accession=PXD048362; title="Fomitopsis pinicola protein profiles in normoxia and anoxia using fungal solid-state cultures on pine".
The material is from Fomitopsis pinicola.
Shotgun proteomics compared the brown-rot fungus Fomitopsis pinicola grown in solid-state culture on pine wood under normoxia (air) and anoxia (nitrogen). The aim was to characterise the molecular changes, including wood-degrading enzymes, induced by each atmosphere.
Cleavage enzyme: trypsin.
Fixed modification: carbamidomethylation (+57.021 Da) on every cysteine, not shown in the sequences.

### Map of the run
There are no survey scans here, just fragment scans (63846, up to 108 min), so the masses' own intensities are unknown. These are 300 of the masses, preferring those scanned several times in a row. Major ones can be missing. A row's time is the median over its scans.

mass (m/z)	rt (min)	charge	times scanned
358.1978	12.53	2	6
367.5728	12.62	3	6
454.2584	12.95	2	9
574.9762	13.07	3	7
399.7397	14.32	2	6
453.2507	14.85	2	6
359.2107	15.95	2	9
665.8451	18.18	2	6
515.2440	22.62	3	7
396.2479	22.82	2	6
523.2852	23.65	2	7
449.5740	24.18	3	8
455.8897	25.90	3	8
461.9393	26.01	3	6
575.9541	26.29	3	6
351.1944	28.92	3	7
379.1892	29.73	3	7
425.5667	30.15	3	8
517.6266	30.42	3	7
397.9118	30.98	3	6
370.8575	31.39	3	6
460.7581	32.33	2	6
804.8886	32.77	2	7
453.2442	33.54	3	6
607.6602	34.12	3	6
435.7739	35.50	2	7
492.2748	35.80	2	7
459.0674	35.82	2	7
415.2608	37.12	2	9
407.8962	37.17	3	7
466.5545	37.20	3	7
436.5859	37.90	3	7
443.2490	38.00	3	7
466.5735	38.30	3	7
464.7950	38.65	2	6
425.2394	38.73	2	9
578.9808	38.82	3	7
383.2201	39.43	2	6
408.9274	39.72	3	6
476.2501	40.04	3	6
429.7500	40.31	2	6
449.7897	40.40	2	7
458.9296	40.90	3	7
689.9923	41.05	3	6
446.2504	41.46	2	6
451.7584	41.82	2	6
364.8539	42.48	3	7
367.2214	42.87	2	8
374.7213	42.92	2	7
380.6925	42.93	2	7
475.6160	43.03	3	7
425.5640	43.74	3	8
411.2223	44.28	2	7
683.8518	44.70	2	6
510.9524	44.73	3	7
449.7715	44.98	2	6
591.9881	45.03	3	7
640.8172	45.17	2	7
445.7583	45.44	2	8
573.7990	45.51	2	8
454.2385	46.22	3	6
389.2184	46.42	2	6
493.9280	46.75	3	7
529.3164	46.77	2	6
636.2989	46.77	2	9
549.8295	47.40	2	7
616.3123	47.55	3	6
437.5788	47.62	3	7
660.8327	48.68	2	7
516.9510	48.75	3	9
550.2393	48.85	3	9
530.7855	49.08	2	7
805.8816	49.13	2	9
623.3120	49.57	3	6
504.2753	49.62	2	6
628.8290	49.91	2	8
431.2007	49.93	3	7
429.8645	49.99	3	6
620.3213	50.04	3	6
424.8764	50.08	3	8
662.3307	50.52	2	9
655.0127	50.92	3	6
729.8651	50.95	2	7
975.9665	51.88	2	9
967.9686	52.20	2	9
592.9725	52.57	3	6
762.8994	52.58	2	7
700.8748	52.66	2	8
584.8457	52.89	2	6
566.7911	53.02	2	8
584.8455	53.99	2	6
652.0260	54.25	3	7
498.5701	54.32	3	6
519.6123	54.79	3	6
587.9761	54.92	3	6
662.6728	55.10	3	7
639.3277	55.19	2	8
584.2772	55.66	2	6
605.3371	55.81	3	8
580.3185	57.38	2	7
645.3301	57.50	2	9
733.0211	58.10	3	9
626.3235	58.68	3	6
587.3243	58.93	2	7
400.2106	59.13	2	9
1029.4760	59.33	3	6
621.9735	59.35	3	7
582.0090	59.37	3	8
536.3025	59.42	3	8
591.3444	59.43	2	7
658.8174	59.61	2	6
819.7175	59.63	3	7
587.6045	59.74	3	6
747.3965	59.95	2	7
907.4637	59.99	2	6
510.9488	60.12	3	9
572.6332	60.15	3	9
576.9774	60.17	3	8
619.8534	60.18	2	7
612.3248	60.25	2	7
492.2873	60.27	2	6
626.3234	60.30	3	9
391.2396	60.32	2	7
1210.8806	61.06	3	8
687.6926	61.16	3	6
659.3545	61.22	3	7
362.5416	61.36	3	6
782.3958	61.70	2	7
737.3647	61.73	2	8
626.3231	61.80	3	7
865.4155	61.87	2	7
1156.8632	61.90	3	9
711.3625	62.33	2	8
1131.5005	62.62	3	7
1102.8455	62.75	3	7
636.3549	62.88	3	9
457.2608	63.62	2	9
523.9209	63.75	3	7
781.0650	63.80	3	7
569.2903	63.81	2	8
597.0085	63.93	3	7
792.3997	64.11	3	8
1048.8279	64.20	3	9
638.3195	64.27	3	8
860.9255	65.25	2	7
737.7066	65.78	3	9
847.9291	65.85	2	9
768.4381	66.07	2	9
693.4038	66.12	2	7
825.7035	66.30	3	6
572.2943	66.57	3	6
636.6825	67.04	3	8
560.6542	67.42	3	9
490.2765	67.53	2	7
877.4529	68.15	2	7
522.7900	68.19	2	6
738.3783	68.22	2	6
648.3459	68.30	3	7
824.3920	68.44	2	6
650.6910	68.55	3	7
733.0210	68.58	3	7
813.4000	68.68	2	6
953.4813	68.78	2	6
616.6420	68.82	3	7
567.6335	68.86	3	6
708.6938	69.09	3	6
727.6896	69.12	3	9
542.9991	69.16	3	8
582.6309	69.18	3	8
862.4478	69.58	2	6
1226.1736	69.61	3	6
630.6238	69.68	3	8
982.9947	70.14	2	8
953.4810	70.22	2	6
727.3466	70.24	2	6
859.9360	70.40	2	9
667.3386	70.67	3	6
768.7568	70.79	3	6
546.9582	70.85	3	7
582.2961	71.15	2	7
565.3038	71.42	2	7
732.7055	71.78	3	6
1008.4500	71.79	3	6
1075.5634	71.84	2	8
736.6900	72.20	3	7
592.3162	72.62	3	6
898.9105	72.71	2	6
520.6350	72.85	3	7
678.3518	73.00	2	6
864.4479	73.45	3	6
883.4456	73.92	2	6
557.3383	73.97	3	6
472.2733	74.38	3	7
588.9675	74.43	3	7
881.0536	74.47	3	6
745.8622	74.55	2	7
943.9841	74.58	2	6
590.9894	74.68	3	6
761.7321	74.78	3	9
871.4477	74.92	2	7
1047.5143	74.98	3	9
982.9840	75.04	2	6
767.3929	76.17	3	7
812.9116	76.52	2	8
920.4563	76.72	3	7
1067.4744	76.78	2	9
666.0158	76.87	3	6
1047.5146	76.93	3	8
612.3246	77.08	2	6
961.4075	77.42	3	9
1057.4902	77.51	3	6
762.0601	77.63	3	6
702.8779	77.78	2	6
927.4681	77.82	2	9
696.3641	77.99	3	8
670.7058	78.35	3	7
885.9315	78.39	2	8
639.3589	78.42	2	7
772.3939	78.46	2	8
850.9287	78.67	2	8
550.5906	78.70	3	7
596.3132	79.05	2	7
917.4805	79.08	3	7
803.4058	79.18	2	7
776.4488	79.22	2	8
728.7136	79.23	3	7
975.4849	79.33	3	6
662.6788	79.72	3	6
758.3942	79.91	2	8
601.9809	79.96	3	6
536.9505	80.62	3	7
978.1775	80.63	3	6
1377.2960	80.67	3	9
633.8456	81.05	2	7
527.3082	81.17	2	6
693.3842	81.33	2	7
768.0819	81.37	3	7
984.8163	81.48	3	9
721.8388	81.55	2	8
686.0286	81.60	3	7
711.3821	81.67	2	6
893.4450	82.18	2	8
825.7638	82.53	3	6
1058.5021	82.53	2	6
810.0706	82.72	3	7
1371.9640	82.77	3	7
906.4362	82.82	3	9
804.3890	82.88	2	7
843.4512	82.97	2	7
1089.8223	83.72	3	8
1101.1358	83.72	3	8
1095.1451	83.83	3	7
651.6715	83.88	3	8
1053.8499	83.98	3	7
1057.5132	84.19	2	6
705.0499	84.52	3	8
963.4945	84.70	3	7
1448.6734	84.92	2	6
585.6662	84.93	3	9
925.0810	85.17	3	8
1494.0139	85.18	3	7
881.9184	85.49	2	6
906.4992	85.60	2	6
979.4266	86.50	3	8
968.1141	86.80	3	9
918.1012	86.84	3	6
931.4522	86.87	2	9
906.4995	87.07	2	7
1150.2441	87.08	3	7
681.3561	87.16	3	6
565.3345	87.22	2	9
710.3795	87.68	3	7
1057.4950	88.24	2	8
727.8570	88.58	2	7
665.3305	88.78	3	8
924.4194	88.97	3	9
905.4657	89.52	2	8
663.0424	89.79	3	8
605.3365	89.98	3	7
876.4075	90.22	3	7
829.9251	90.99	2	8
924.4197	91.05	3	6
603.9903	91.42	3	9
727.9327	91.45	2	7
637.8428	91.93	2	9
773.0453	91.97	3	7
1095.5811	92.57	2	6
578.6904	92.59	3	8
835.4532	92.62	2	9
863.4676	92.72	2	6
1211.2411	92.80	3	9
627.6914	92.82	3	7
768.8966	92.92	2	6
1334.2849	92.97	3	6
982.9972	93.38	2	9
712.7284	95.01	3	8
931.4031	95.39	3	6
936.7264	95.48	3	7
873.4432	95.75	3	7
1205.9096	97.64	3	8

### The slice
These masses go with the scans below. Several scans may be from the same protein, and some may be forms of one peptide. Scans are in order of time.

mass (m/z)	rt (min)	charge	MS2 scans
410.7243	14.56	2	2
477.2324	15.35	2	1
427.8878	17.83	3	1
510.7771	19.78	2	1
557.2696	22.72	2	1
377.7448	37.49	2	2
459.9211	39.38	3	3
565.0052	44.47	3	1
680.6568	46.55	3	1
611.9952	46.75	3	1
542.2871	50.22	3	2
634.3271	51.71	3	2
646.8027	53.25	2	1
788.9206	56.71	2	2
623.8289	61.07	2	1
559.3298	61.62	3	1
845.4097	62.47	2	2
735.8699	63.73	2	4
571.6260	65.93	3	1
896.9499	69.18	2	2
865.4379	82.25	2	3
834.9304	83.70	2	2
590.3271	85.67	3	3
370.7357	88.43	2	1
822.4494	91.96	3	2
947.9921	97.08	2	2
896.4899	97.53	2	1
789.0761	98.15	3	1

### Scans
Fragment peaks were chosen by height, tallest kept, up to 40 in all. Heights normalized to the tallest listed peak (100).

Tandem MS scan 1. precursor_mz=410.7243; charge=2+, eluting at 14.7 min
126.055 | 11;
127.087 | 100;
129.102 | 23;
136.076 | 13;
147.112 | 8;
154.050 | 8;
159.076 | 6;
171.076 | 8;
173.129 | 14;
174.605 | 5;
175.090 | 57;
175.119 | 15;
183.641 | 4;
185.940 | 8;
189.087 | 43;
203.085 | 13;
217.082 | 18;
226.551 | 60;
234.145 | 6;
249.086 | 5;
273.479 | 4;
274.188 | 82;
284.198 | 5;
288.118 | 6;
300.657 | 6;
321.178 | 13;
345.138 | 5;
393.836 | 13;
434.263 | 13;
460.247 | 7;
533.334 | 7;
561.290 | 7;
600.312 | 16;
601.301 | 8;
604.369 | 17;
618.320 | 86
Explained peaks:
  147.112 y1 +K
  234.145 y2 +S
  321.178 y3 +S
  434.263 y4 +L
  533.334 y5 +V
  604.369 y6 +A
  217.082 b2 +SE
  288.118 b3 +A
  129.102 y1-H2O
  189.087 a2
Peptide: SEAVLSSK
How sure: 99%
Other candidates: n/a

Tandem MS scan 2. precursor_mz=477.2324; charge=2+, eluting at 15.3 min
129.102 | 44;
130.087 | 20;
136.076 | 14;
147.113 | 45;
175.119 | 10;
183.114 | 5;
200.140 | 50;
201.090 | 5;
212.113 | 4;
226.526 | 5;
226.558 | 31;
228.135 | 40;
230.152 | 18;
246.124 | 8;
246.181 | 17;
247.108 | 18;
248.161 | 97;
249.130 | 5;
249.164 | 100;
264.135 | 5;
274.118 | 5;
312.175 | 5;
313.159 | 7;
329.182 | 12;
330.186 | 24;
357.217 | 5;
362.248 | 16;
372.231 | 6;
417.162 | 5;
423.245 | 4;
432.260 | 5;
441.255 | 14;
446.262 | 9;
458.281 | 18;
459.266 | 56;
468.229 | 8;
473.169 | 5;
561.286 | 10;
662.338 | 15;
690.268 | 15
Explained peaks:
  147.113 y1 +K
  246.181 y2 +V
  446.262 y4 +AE
  561.286 y5 +D
  662.338 y6 +T
  129.102 y1-H2O
  130.087 y1-NH3
  357.217 y3-H2O
  274.118 b2-H2O
  690.268 b6-H2O
  264.135 a2
  468.229 p-H2O++
  417.162 int(TDAE)
  136.076 Y immonium
Peptide: QYTDAEVK
How sure: 99%
Other candidates: n/a

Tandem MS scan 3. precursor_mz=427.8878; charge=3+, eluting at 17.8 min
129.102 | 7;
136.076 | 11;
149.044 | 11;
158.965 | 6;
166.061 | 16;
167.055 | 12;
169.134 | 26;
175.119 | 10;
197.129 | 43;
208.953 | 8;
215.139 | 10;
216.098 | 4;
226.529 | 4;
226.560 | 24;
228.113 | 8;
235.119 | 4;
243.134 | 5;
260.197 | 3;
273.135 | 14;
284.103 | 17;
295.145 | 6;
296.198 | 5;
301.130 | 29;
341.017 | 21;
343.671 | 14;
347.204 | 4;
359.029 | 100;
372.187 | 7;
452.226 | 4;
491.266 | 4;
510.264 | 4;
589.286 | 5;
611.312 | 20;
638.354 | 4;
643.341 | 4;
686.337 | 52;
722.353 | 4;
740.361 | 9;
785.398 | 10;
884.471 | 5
Explained peaks:
  175.119 y1 +R
  452.226 y3 +NY
  589.286 y4 +H
  295.145 y4++
  686.337 y5 +P
  343.671 y5++
  785.398 y6 +V
  884.471 y7 +V
  491.266 y8++ +P
  301.130 b2 +YH
  273.135 a2
  296.198 int(PVV)
  136.076 Y immonium
Peptide: YHPVVPHNYR
How sure: 99%
Other candidates: n/a

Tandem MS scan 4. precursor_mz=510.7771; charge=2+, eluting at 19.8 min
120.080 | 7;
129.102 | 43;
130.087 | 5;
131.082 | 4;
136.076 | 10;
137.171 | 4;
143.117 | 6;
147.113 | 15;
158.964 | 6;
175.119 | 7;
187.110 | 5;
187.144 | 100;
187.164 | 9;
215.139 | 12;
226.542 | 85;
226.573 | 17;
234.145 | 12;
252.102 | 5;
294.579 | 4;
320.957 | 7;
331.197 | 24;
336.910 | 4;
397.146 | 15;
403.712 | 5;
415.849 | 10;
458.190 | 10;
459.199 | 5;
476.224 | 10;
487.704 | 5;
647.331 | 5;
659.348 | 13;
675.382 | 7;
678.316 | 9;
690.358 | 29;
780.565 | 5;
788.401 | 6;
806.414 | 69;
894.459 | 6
Explained peaks:
  147.113 y1 +K
  234.145 y2 +S
  331.197 y3 +P
  659.348 y6 +GRD
  806.414 y7 +F
  403.712 y7++
  215.139 b2 +TI
  690.358 b6
  129.102 y1-H2O
  130.087 y1-NH3
  788.401 y7-H2O
  187.144 a2
  476.224 int(FGRD)
  120.080 F immonium
Peptide: TIFGRDPSK
How sure: 99%
Other candidates: n/a

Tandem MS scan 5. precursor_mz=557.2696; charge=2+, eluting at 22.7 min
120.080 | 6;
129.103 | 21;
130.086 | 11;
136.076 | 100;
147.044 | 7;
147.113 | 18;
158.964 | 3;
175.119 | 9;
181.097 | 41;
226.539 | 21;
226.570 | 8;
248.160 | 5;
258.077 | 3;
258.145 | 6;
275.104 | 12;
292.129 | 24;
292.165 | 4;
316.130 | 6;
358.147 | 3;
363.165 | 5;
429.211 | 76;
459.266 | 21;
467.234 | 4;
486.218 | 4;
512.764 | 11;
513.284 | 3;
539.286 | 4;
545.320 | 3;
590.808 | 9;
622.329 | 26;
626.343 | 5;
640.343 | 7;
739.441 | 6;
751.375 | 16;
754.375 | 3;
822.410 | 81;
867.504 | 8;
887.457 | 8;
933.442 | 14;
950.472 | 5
Explained peaks:
  175.119 y1 +R
  459.266 y5
  622.329 y6 +Y
  751.375 y7 +E
  822.410 y8 +A
  950.472 y9 +Q
  292.129 b2 +YQ
  363.165 b3 +A
  933.442 y9-NH3
  275.104 b2-NH3
  136.076 Y immonium
Peptide: YQAEYGGVAR
How sure: 99%
Other candidates: n/a

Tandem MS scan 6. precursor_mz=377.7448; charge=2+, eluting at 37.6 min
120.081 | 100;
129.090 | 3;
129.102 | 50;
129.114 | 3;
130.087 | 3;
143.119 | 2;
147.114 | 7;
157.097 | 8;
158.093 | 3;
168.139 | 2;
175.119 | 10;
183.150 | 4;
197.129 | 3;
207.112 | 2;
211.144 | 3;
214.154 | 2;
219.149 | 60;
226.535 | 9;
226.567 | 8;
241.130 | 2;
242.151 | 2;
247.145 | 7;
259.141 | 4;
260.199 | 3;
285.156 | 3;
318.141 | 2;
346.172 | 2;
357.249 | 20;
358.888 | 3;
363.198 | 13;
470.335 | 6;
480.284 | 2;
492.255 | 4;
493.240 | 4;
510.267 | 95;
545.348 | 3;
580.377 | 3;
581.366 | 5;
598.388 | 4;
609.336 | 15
Explained peaks:
  147.114 y1 +K
  260.199 y2 +L
  357.249 y3 +P
  470.335 y4 +L
  598.388 y5 +Q
  157.097 b2 +GV
  285.156 b3 +Q
  130.087 y1-NH3
  581.366 y5-NH3
  129.102 a2
Peptide: GVQLPLK
How sure: 80%
Other candidates: anything else 20%

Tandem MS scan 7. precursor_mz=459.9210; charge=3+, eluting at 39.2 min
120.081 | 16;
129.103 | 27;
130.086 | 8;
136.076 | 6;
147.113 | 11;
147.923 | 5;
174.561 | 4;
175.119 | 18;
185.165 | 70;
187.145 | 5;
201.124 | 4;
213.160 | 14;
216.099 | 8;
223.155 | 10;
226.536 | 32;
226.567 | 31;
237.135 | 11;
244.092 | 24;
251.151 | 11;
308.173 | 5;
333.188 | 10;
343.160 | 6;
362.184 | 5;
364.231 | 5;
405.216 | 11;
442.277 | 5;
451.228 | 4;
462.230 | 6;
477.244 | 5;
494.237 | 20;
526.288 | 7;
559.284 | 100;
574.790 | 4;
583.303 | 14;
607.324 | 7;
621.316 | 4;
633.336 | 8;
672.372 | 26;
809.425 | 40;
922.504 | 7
Explained peaks:
  175.119 y1 +R
  333.188 y3 +GT
  462.230 y4 +E
  559.284 y5 +P
  672.372 y6 +I
  809.425 y7 +H
  405.216 y7++
  922.504 y8 +I
  583.303 y10++ +NE
  213.160 b2 +LV
  574.790 y10-NH3++
  185.165 a2
  216.099 int(NE-CO)
  223.155 int(IH-CO)
  244.092 int(NE)
  251.151 int(IH)
  343.160 int(VNE)
  364.231 int(IHI)
  477.244 int(HIPE)
  494.237 int(NEIH)
Peptide: LVNEIHIPEGTR
How sure: 99%
Other candidates: n/a

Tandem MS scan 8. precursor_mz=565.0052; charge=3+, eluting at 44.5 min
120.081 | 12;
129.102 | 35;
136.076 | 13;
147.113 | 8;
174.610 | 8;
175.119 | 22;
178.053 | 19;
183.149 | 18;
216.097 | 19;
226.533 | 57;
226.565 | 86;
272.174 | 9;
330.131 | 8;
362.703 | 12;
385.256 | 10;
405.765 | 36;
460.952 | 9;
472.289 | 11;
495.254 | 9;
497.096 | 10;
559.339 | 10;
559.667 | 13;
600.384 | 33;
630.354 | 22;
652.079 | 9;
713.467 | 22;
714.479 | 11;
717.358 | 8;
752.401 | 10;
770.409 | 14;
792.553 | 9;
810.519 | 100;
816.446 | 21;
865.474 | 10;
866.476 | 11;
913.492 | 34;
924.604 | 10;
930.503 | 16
Explained peaks:
  175.119 y1 +R
  385.256 y3 +PL
  600.384 y5 +SK
  713.467 y6 +L
  810.519 y7 +P
  405.765 y7++
  770.409 b7
  752.401 b7-H2O
  865.474 b8-H2O
  330.131 int(DDV)
Peptide: QALKDDVLPLSKPLR
How sure: 90%
Other candidates: n/a

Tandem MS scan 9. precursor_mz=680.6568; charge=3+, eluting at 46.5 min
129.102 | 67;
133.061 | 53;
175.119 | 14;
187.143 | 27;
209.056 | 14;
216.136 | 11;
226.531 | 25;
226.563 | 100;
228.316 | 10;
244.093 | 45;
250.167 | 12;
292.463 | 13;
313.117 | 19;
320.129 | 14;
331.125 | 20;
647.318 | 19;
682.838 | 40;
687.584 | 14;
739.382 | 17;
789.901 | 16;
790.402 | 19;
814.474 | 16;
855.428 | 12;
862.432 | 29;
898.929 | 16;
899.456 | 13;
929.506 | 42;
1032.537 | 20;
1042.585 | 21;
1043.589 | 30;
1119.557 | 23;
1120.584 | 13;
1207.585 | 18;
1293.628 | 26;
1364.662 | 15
Explained peaks:
  175.119 y1 +R
  862.432 y7
  1032.537 y9 +GL
  1119.557 y10 +S
  1293.628 y12 +SS
  647.318 y12++
  1364.662 y13 +A
  682.838 y13++
  739.382 y14++ +I
  789.901 y15++ +T
  855.428 y16++ +M
  898.929 y17++ +S
  244.093 b2 +DQ
  331.125 b3 +S
  313.117 b3-H2O
  320.129 int(SMT)
  790.402 y15++ M+1
Peptide: DQSMTIASSSGLSDKDIER
How sure: 99%
Other candidates: n/a

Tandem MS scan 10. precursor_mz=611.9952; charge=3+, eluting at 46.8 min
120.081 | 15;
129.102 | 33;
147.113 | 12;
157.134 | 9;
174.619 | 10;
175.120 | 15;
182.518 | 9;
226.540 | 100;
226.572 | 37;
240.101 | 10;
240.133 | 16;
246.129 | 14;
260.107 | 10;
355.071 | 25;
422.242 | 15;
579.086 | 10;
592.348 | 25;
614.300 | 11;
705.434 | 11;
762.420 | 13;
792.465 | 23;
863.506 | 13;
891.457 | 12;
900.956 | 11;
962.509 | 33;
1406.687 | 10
Explained peaks:
  147.113 y1 +K
  422.242 y3 +FQ
  592.348 y5 +GL
  705.434 y6 +L
  792.465 y7 +S
  863.506 y8 +A
  129.102 y1-H2O
  240.133 b2-H2O
  120.081 F immonium
Peptide: EKINETQQASLGLFQK
How sure: 90%
Other candidates: n/a

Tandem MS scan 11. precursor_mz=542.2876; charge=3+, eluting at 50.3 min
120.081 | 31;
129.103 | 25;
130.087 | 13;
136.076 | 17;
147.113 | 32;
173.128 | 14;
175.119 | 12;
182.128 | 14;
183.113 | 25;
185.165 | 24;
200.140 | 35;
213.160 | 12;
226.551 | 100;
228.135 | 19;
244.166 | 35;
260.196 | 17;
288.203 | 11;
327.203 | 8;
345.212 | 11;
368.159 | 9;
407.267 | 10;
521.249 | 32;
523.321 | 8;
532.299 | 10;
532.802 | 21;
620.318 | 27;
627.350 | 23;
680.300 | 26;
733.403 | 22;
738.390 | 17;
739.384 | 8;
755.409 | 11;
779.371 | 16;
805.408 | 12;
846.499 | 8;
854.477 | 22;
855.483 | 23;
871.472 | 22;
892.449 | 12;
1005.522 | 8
Explained peaks:
  175.119 y1 +R
  521.249 y5
  620.318 y6 +V
  733.403 y7 +L
  846.499 y8 +I
  680.300 b6
  779.371 b7 +V
  892.449 b8 +I
  1005.522 b9 +L
Peptide: AHEVNEVILVGGMTR
How sure: 90%
Other candidates: n/a
Apparently also in the isolation window: QVVQGYFLK, charge 2, m/z 541.31; its peaks: y1 147.113, b2 228.135, y2 260.196, b3 327.203, y3 407.267, y5 627.350, y6 755.409, y7 854.477

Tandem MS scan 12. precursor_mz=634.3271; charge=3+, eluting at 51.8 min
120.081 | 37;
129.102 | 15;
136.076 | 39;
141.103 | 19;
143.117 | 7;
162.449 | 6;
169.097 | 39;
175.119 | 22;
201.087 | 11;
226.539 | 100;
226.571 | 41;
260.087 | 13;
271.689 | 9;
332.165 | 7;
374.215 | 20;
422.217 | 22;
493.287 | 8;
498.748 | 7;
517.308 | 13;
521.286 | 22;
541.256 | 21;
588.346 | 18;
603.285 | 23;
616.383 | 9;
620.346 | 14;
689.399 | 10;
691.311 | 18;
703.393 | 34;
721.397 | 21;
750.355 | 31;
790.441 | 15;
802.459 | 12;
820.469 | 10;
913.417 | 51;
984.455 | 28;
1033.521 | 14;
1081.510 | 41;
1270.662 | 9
Explained peaks:
  175.119 y1 +R
  374.215 y3 +AQ
  603.285 y5 +ND
  750.355 y6 +F
  913.417 y7 +Y
  984.455 y8 +A
  1081.510 y9 +P
  541.256 y9++
  422.217 b4
  521.286 b5 +V
  620.346 b6 +V
  721.397 b7 +T
  820.469 b8 +V
  703.393 b7-H2O
  802.459 b8-H2O
  493.287 a5
  141.103 int(PA-CO)
  169.097 int(PA)
  120.081 F immonium
  136.076 Y immonium
Peptide: VNHAVVTVPAYFNDAQR
How sure: 99%
Other candidates: n/a
Apparently also in the isolation window: QPVPLVHVDQTTASAIAR, charge 3, m/z 635.02; its peaks: y5 517.308, y6 588.346, y7 689.399, y8 790.441

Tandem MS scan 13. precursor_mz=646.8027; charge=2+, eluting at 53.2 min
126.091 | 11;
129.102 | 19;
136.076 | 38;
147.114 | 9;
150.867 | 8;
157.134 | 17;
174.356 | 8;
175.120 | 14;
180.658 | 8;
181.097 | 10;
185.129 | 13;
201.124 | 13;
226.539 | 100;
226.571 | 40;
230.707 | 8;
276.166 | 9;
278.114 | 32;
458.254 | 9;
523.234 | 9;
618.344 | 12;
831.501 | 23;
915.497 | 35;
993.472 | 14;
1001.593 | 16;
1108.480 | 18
Explained peaks:
  175.120 y1 +R
  618.344 y5
  1108.480 y9
  185.129 b2 +LA
  157.134 a2
Peptide: LADDEMIAQMR
How sure: 90%
Other candidates: n/a

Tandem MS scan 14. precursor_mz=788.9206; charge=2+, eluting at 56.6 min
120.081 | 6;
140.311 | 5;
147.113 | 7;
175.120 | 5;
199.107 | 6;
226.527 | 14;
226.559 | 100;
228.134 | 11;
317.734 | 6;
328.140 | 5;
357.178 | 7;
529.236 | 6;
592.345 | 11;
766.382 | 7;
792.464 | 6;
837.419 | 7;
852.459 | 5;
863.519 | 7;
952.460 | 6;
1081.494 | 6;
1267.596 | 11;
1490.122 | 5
Relative to scan 10, this peptide measures about 257.14 Da lighter. The peaks in common include scan 10's y1, y5 and y7.
Explained peaks:
  147.113 y1 +K
  592.345 y5
  792.464 y7 +SL
  228.134 b2 +IN
  357.178 b3 +E
  120.081 F immonium
Peptide: INETQQASLGLFQK
How sure: 90%
Other candidates: n/a

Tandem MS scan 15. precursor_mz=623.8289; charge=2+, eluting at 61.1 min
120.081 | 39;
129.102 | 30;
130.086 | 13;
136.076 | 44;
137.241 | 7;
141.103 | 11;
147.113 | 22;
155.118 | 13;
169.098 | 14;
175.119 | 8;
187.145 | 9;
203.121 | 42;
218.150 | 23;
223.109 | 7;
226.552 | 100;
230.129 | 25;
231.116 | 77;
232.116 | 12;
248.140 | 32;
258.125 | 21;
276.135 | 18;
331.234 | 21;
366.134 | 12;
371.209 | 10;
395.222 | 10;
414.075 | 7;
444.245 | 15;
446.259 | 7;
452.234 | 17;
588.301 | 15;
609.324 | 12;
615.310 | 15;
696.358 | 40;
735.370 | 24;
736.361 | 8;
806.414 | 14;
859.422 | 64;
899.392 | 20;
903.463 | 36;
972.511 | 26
Explained peaks:
  147.113 y1 +K
  218.150 y2 +A
  444.245 y4 +PE
  588.301 y6 +GS
  735.370 y7 +F
  806.414 y8 +A
  903.463 y9 +P
  452.234 y9++
  231.116 b2 +VM
  129.102 y1-H2O
  130.086 y1-NH3
  203.121 a2
  615.310 p-NH3++
  120.081 F immonium
Peptide: VMLPAFGSPEAK
How sure: 99%
Other candidates: n/a
Apparently also in the isolation window: QFIYSYDLAK, charge 2, m/z 624.32; its peaks: b2 276.135, y3 331.234, y4 446.259, y5 609.324, y6 696.358, y7 859.422, y8 972.511

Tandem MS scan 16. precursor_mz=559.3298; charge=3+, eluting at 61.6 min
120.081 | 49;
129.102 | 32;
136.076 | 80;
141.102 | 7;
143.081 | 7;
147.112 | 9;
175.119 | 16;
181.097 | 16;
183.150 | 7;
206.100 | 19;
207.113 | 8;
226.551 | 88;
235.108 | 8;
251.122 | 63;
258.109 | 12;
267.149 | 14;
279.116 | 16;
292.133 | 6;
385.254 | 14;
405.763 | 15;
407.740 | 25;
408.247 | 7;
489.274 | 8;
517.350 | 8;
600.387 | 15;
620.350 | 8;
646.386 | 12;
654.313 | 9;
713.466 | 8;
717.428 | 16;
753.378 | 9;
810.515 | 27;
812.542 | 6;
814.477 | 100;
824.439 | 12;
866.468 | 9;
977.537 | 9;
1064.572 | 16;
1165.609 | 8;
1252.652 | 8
Against scan 8, this peptide measures about 17.03 Da lighter. The peaks in common include that scan's y1, y3, y5, y6, y7 and y7++. Shifted by that mass: that scan's b7 to 753.378.
Explained peaks:
  175.119 y1 +R
  385.254 y3 +PL
  600.387 y5 +SK
  713.466 y6 +L
  810.515 y7 +P
  405.763 y7++
  654.313 b6
  753.378 b7 +V
  866.468 b8 +L
Peptide: [Gln->pyro-Glu]-QALKDDVLPLSKPLR
How sure: 99%
Other candidates: n/a
Apparently also in the isolation window: MFFSTSYPAELTKR, charge 3, m/z 559.95; its peaks: b2 279.116, y5 646.386, y6 717.428, y7 814.477, y8 977.537, y9 1064.572, y11 1252.652

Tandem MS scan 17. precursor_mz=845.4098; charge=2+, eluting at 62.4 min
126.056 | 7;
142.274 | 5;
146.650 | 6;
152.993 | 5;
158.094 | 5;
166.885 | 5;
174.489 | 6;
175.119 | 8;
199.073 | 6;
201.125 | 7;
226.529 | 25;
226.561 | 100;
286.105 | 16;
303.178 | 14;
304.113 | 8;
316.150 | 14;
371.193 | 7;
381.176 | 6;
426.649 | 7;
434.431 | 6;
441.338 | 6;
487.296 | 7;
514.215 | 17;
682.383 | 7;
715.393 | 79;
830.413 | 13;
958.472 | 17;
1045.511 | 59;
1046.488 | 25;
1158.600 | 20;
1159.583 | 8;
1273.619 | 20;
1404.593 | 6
Explained peaks:
  175.119 y1 +R
  303.178 y2 +Q
  487.296 y4 +AI
  715.393 y6 +PM
  830.413 y7 +D
  958.472 y8 +Q
  1045.511 y9 +S
  1158.600 y10 +L
  1273.619 y11 +D
  304.113 b3 +ESS
  158.094 y1-NH3
  199.073 b2-H2O
  286.105 b3-H2O
  514.215 b5-H2O
  201.125 int(SL)
  316.150 int(SLD)
Peptide: ESSLDLSQDPMAIQR
How sure: 99%
Other candidates: n/a

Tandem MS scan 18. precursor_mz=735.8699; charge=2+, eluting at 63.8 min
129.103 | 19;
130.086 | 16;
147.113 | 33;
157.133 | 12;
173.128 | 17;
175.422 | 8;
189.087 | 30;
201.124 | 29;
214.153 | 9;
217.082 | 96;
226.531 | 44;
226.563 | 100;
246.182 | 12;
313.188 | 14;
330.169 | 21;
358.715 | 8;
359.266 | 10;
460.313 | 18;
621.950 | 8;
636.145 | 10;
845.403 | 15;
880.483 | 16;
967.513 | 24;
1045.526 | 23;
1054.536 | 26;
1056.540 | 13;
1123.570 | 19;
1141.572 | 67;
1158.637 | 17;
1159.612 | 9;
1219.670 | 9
Explained peaks:
  147.113 y1 +K
  246.182 y2 +V
  359.266 y3 +L
  460.313 y4 +T
  880.483 y7 +TTW[Dioxidation]
  967.513 y8 +S
  1054.536 y9 +S
  1141.572 y10 +S
  217.082 b2 +TD
  330.169 b3 +I
  129.103 y1-H2O
  130.086 y1-NH3
  1123.570 y10-H2O
  189.087 a2
  173.128 int(IS-CO)
  201.124 int(IS)
Peptide: TDISSSTTW[Dioxidation]TLVK
How sure: 85%
Other candidates: anything else 15%

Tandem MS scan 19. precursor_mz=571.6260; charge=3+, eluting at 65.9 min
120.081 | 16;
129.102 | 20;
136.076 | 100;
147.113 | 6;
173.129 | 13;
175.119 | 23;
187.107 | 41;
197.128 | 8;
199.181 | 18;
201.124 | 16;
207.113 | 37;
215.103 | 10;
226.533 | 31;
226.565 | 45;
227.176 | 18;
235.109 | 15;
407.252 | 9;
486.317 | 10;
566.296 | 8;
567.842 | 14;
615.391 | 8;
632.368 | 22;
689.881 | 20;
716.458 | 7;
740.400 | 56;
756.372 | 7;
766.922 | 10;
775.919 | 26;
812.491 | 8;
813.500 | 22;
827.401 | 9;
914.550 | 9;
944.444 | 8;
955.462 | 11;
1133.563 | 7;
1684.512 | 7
Explained peaks:
  147.113 y1 +K
  756.372 y7
  827.401 y8 +A
  955.462 y9 +Q
  215.103 b2 +DV
  129.102 y1-H2O
  201.124 y2-NH3
  740.400 b7-H2O
  187.107 a2
Peptide: DVMSIIVQANASEHAK
How sure: 90%
Other candidates: n/a

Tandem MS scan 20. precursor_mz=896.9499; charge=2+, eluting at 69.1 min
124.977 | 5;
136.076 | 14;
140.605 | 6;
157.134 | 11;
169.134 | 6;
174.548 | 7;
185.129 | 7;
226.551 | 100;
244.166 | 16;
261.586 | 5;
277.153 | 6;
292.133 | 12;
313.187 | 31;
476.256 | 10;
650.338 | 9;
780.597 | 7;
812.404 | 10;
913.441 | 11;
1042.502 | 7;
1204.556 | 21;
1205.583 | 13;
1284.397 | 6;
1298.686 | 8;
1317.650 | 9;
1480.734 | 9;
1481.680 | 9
Explained peaks:
  244.166 y2 +PK
  812.404 y7
  913.441 y8 +T
  1204.556 y10 +YQ
  1317.650 y11 +I
  1480.734 y12 +Y
  185.129 b2 +AL
  313.187 b3 +Q
  476.256 b4 +Y
  157.134 a2
  277.153 int(YI)
  136.076 Y immonium
Peptide: ALQYIYQTSGYNFPK
How sure: 99%
Other candidates: n/a

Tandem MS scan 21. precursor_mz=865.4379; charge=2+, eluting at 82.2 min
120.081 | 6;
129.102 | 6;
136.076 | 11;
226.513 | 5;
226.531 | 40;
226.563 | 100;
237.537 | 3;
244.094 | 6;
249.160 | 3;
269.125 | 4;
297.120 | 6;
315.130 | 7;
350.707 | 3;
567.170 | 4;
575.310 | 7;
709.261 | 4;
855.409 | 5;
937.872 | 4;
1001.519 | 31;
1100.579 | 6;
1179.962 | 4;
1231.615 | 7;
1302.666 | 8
Explained peaks:
  575.310 y5
  1001.519 y9
  1100.579 y10 +V
  1231.615 y11 +M
  1302.666 y12 +A
  244.094 b2 +EN
  315.130 b3 +A
  129.102 y1-H2O
  297.120 b3-H2O
Peptide: ENALAMVPTLDGELEK
How sure: 90%
Other candidates: n/a

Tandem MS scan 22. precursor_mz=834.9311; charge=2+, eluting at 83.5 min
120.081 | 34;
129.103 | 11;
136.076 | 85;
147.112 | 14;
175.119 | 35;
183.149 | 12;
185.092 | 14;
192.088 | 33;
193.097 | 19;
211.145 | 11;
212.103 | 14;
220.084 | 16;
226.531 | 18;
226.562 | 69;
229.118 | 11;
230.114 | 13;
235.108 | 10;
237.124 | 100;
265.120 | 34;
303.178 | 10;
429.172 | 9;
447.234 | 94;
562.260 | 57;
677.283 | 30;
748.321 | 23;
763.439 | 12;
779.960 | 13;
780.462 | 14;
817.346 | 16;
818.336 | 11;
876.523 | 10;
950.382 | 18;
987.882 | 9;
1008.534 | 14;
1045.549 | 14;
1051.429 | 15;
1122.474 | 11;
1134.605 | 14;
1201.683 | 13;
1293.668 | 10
Explained peaks:
  147.112 y1 +K
  763.439 y7
  876.523 y8 +L
  1134.605 y10 +EE
  230.114 b2 +QT
  129.103 y1-H2O
  212.103 b2-H2O
  120.081 F immonium
Peptide: QTFSAEELSSMVLVK
How sure: 90%
Other candidates: n/a

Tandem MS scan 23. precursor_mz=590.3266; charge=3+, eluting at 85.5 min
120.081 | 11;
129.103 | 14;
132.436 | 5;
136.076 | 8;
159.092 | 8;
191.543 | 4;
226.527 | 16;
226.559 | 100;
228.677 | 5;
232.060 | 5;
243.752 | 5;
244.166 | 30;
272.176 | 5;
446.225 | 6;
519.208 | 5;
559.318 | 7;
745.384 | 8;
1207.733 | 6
Explained peaks:
  244.166 y2 +PK
  446.225 y4 +SD
  559.318 y5 +L
  745.384 y6 +W
  129.103 y1-H2O
  159.092 W immonium
Peptide: IKGPLGVDMLWLSDPK
How sure: 90%
Other candidates: n/a

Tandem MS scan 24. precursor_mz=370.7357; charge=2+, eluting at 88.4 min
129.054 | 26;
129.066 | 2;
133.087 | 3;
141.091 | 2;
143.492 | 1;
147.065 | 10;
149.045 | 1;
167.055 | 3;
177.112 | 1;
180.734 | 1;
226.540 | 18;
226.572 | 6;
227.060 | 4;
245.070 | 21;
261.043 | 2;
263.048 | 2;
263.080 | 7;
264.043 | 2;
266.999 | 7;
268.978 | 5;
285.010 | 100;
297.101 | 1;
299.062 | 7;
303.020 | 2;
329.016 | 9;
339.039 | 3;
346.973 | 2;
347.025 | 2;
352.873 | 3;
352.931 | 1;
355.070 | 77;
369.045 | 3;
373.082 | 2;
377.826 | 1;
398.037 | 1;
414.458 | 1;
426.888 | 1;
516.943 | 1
Explained peaks: no ion series assigned
Peptide: not identified

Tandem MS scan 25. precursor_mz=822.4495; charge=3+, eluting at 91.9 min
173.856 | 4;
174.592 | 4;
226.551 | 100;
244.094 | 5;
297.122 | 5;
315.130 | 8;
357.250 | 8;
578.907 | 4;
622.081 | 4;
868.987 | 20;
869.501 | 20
Explained peaks:
  357.250 y3 +PLK
  868.987 y16++
  244.094 b2 +EN
  315.130 b3 +A
  297.122 b3-H2O
Peptide: ENALAMVPTLDGELEKGVQLPLK
How sure: 60%
Other candidates: anything else 40%

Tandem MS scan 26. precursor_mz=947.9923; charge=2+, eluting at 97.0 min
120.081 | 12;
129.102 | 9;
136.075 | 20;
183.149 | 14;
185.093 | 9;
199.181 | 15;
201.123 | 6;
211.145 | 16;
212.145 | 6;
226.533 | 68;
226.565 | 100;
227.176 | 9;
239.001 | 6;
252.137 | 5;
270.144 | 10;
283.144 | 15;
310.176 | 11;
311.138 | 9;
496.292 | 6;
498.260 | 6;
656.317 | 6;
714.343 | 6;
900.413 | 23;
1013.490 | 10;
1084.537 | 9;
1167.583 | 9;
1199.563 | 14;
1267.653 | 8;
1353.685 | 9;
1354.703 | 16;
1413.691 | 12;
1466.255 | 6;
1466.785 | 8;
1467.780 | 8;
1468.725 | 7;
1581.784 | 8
Explained peaks:
  310.176 y2 +YK
  714.343 y6
  900.413 y8 +GE
  1013.490 y9 +I
  1084.537 y10 +A
  1199.563 y11 +D
  1413.691 y13 +TL
  1581.784 y15 +PA
  227.176 b2 +LI
  129.102 y1-H2O
  199.181 a2
  252.137 int(PAT-H2O)
  270.144 int(PAT)
  498.260 int(PATLD)
  120.081 F immonium
  136.075 Y immonium
Peptide: LISPATLDAIGEAAFDYK
How sure: 99%
Other candidates: n/a

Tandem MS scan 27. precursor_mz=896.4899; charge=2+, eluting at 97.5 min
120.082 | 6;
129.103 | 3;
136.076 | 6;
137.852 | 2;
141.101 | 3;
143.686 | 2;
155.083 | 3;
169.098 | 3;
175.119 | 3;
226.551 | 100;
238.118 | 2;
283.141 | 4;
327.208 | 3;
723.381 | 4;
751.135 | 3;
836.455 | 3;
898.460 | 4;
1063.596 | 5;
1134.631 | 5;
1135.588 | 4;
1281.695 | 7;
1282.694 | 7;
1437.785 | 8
Explained peaks:
  175.119 y1 +R
  723.381 y7
  836.455 y8 +L
  1063.596 y10 +NI
  1134.631 y11 +A
  1281.695 y12 +F
  1437.785 y14 +GV
  155.083 b2 +GP
  238.118 b3-H2O
  120.082 F immonium
  1282.694 y12 M+1
Peptide: GPTVGVFANILTFSGGVR
How sure: 90%
Other candidates: n/a

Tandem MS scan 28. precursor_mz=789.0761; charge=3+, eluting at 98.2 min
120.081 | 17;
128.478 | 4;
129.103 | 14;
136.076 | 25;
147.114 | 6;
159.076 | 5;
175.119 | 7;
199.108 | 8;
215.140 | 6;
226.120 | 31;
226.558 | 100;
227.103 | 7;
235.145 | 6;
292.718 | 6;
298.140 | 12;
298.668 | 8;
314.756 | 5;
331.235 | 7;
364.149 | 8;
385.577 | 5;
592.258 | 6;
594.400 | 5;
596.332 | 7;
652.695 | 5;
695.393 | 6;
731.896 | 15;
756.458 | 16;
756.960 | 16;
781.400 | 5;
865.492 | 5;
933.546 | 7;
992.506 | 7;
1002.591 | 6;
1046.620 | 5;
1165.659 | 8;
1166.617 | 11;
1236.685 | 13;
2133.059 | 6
Explained peaks:
  175.119 y1 +R
  596.332 y5
  298.668 y5++
  695.393 y6 +V
  865.492 y8 +GI
  992.506 y18++
  129.103 a2
  120.081 F immonium
Peptide: GVPQIDITFDIDADGIVHVNAR
How sure: 60%
Other candidates: anything else 40%

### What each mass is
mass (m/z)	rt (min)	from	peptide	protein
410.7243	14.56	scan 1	SEAVLSSK	Cytochrome P450 (S8EC42)
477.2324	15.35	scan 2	QYTDAEVK	Iron-sulfur cluster biogenesis chaperone, mitochondrial (S8G810)
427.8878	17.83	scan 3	YHPVVPHNYR	Cytochrome P450 (S8EC42)
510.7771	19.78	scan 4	TIFGRDPSK	Iron-sulfur cluster biogenesis chaperone, mitochondrial (S8G810)
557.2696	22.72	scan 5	YQAEYGGVAR	Cytochrome P450 (S8EC42)
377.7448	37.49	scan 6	GVQLPLK (uncertain)	Cytochrome P450 (S8EC42), if the peptide is right
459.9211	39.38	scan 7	LVNEIHIPEGTR	Cytochrome P450 (S8EC42)
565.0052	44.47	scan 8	QALKDDVLPLSKPLR	Cytochrome P450 (S8EC42)
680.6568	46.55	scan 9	DQSMTIASSSGLSDKDIER	Iron-sulfur cluster biogenesis chaperone, mitochondrial (S8G810)
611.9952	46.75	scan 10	EKINETQQASLGLFQK	Iron-sulfur cluster biogenesis chaperone, mitochondrial (S8G810)
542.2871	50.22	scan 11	AHEVNEVILVGGMTR	Iron-sulfur cluster biogenesis chaperone, mitochondrial (S8G810)
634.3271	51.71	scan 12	VNHAVVTVPAYFNDAQR	Iron-sulfur cluster biogenesis chaperone, mitochondrial (S8G810)
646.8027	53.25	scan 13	LADDEMIAQMR	Cytochrome P450 (S8EC42)
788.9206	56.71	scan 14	INETQQASLGLFQK	Iron-sulfur cluster biogenesis chaperone, mitochondrial (S8G810)
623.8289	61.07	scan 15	VMLPAFGSPEAK	Cytochrome P450 (S8EC42)
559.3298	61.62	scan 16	[Gln->pyro-Glu]-QALKDDVLPLSKPLR	Cytochrome P450 (S8EC42)
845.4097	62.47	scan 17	ESSLDLSQDPMAIQR	Iron-sulfur cluster biogenesis chaperone, mitochondrial (S8G810)
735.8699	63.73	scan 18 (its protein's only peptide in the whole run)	TDISSSTTW[Dioxidation]TLVK	tripeptidyl-peptidase II (S8ET86) (rests on one peptide)
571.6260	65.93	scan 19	DVMSIIVQANASEHAK	Cytochrome P450 (S8EC42)
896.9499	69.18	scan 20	ALQYIYQTSGYNFPK	Cytochrome P450 (S8EC42)
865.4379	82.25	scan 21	ENALAMVPTLDGELEK	Cytochrome P450 (S8EC42)
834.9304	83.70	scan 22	QTFSAEELSSMVLVK	Iron-sulfur cluster biogenesis chaperone, mitochondrial (S8G810)
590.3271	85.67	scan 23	IKGPLGVDMLWLSDPK	Cytochrome P450 (S8EC42)
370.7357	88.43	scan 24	unassigned	-
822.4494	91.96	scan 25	ENALAMVPTLDGELEKGVQLPLK (uncertain)	Cytochrome P450 (S8EC42), if the peptide is right
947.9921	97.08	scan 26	LISPATLDAIGEAAFDYK	Cytochrome P450 (S8EC42)
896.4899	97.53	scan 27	GPTVGVFANILTFSGGVR	Cytochrome P450 (S8EC42)
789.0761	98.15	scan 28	GVPQIDITFDIDADGIVHVNAR (uncertain)	Iron-sulfur cluster biogenesis chaperone, mitochondrial (S8G810), if the peptide is right

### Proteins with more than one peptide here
- Scans 1, 3, 5, 7, 8, 13, 15, 16, 19, 20, 21, 23, 26 and 27: 13 peptides of Cytochrome P450 (FOMPIDRAFT_1160380, S8EC42, Fomitopsis schrenkii). These scans cover residues 59-99, 129-140, 176-193, 272-279, 283-298, 301-311, 382-406, 412-423, 458-475 and 512-527 of its 542 residues. Scans 6 and 25 may belong here too.
- Scans 2, 4, 9, 10, 11, 12, 14, 17 and 22: 9 peptides of Iron-sulfur cluster biogenesis chaperone, mitochondrial (FOMPIDRAFT_1044710, S8G810, Fomitopsis schrenkii). These scans cover residues 109-116, 145-159, 172-188, 279-293, 363-377, 387-395, 528-546 and 625-640 of its 666 residues. Scan 28 may belong here too.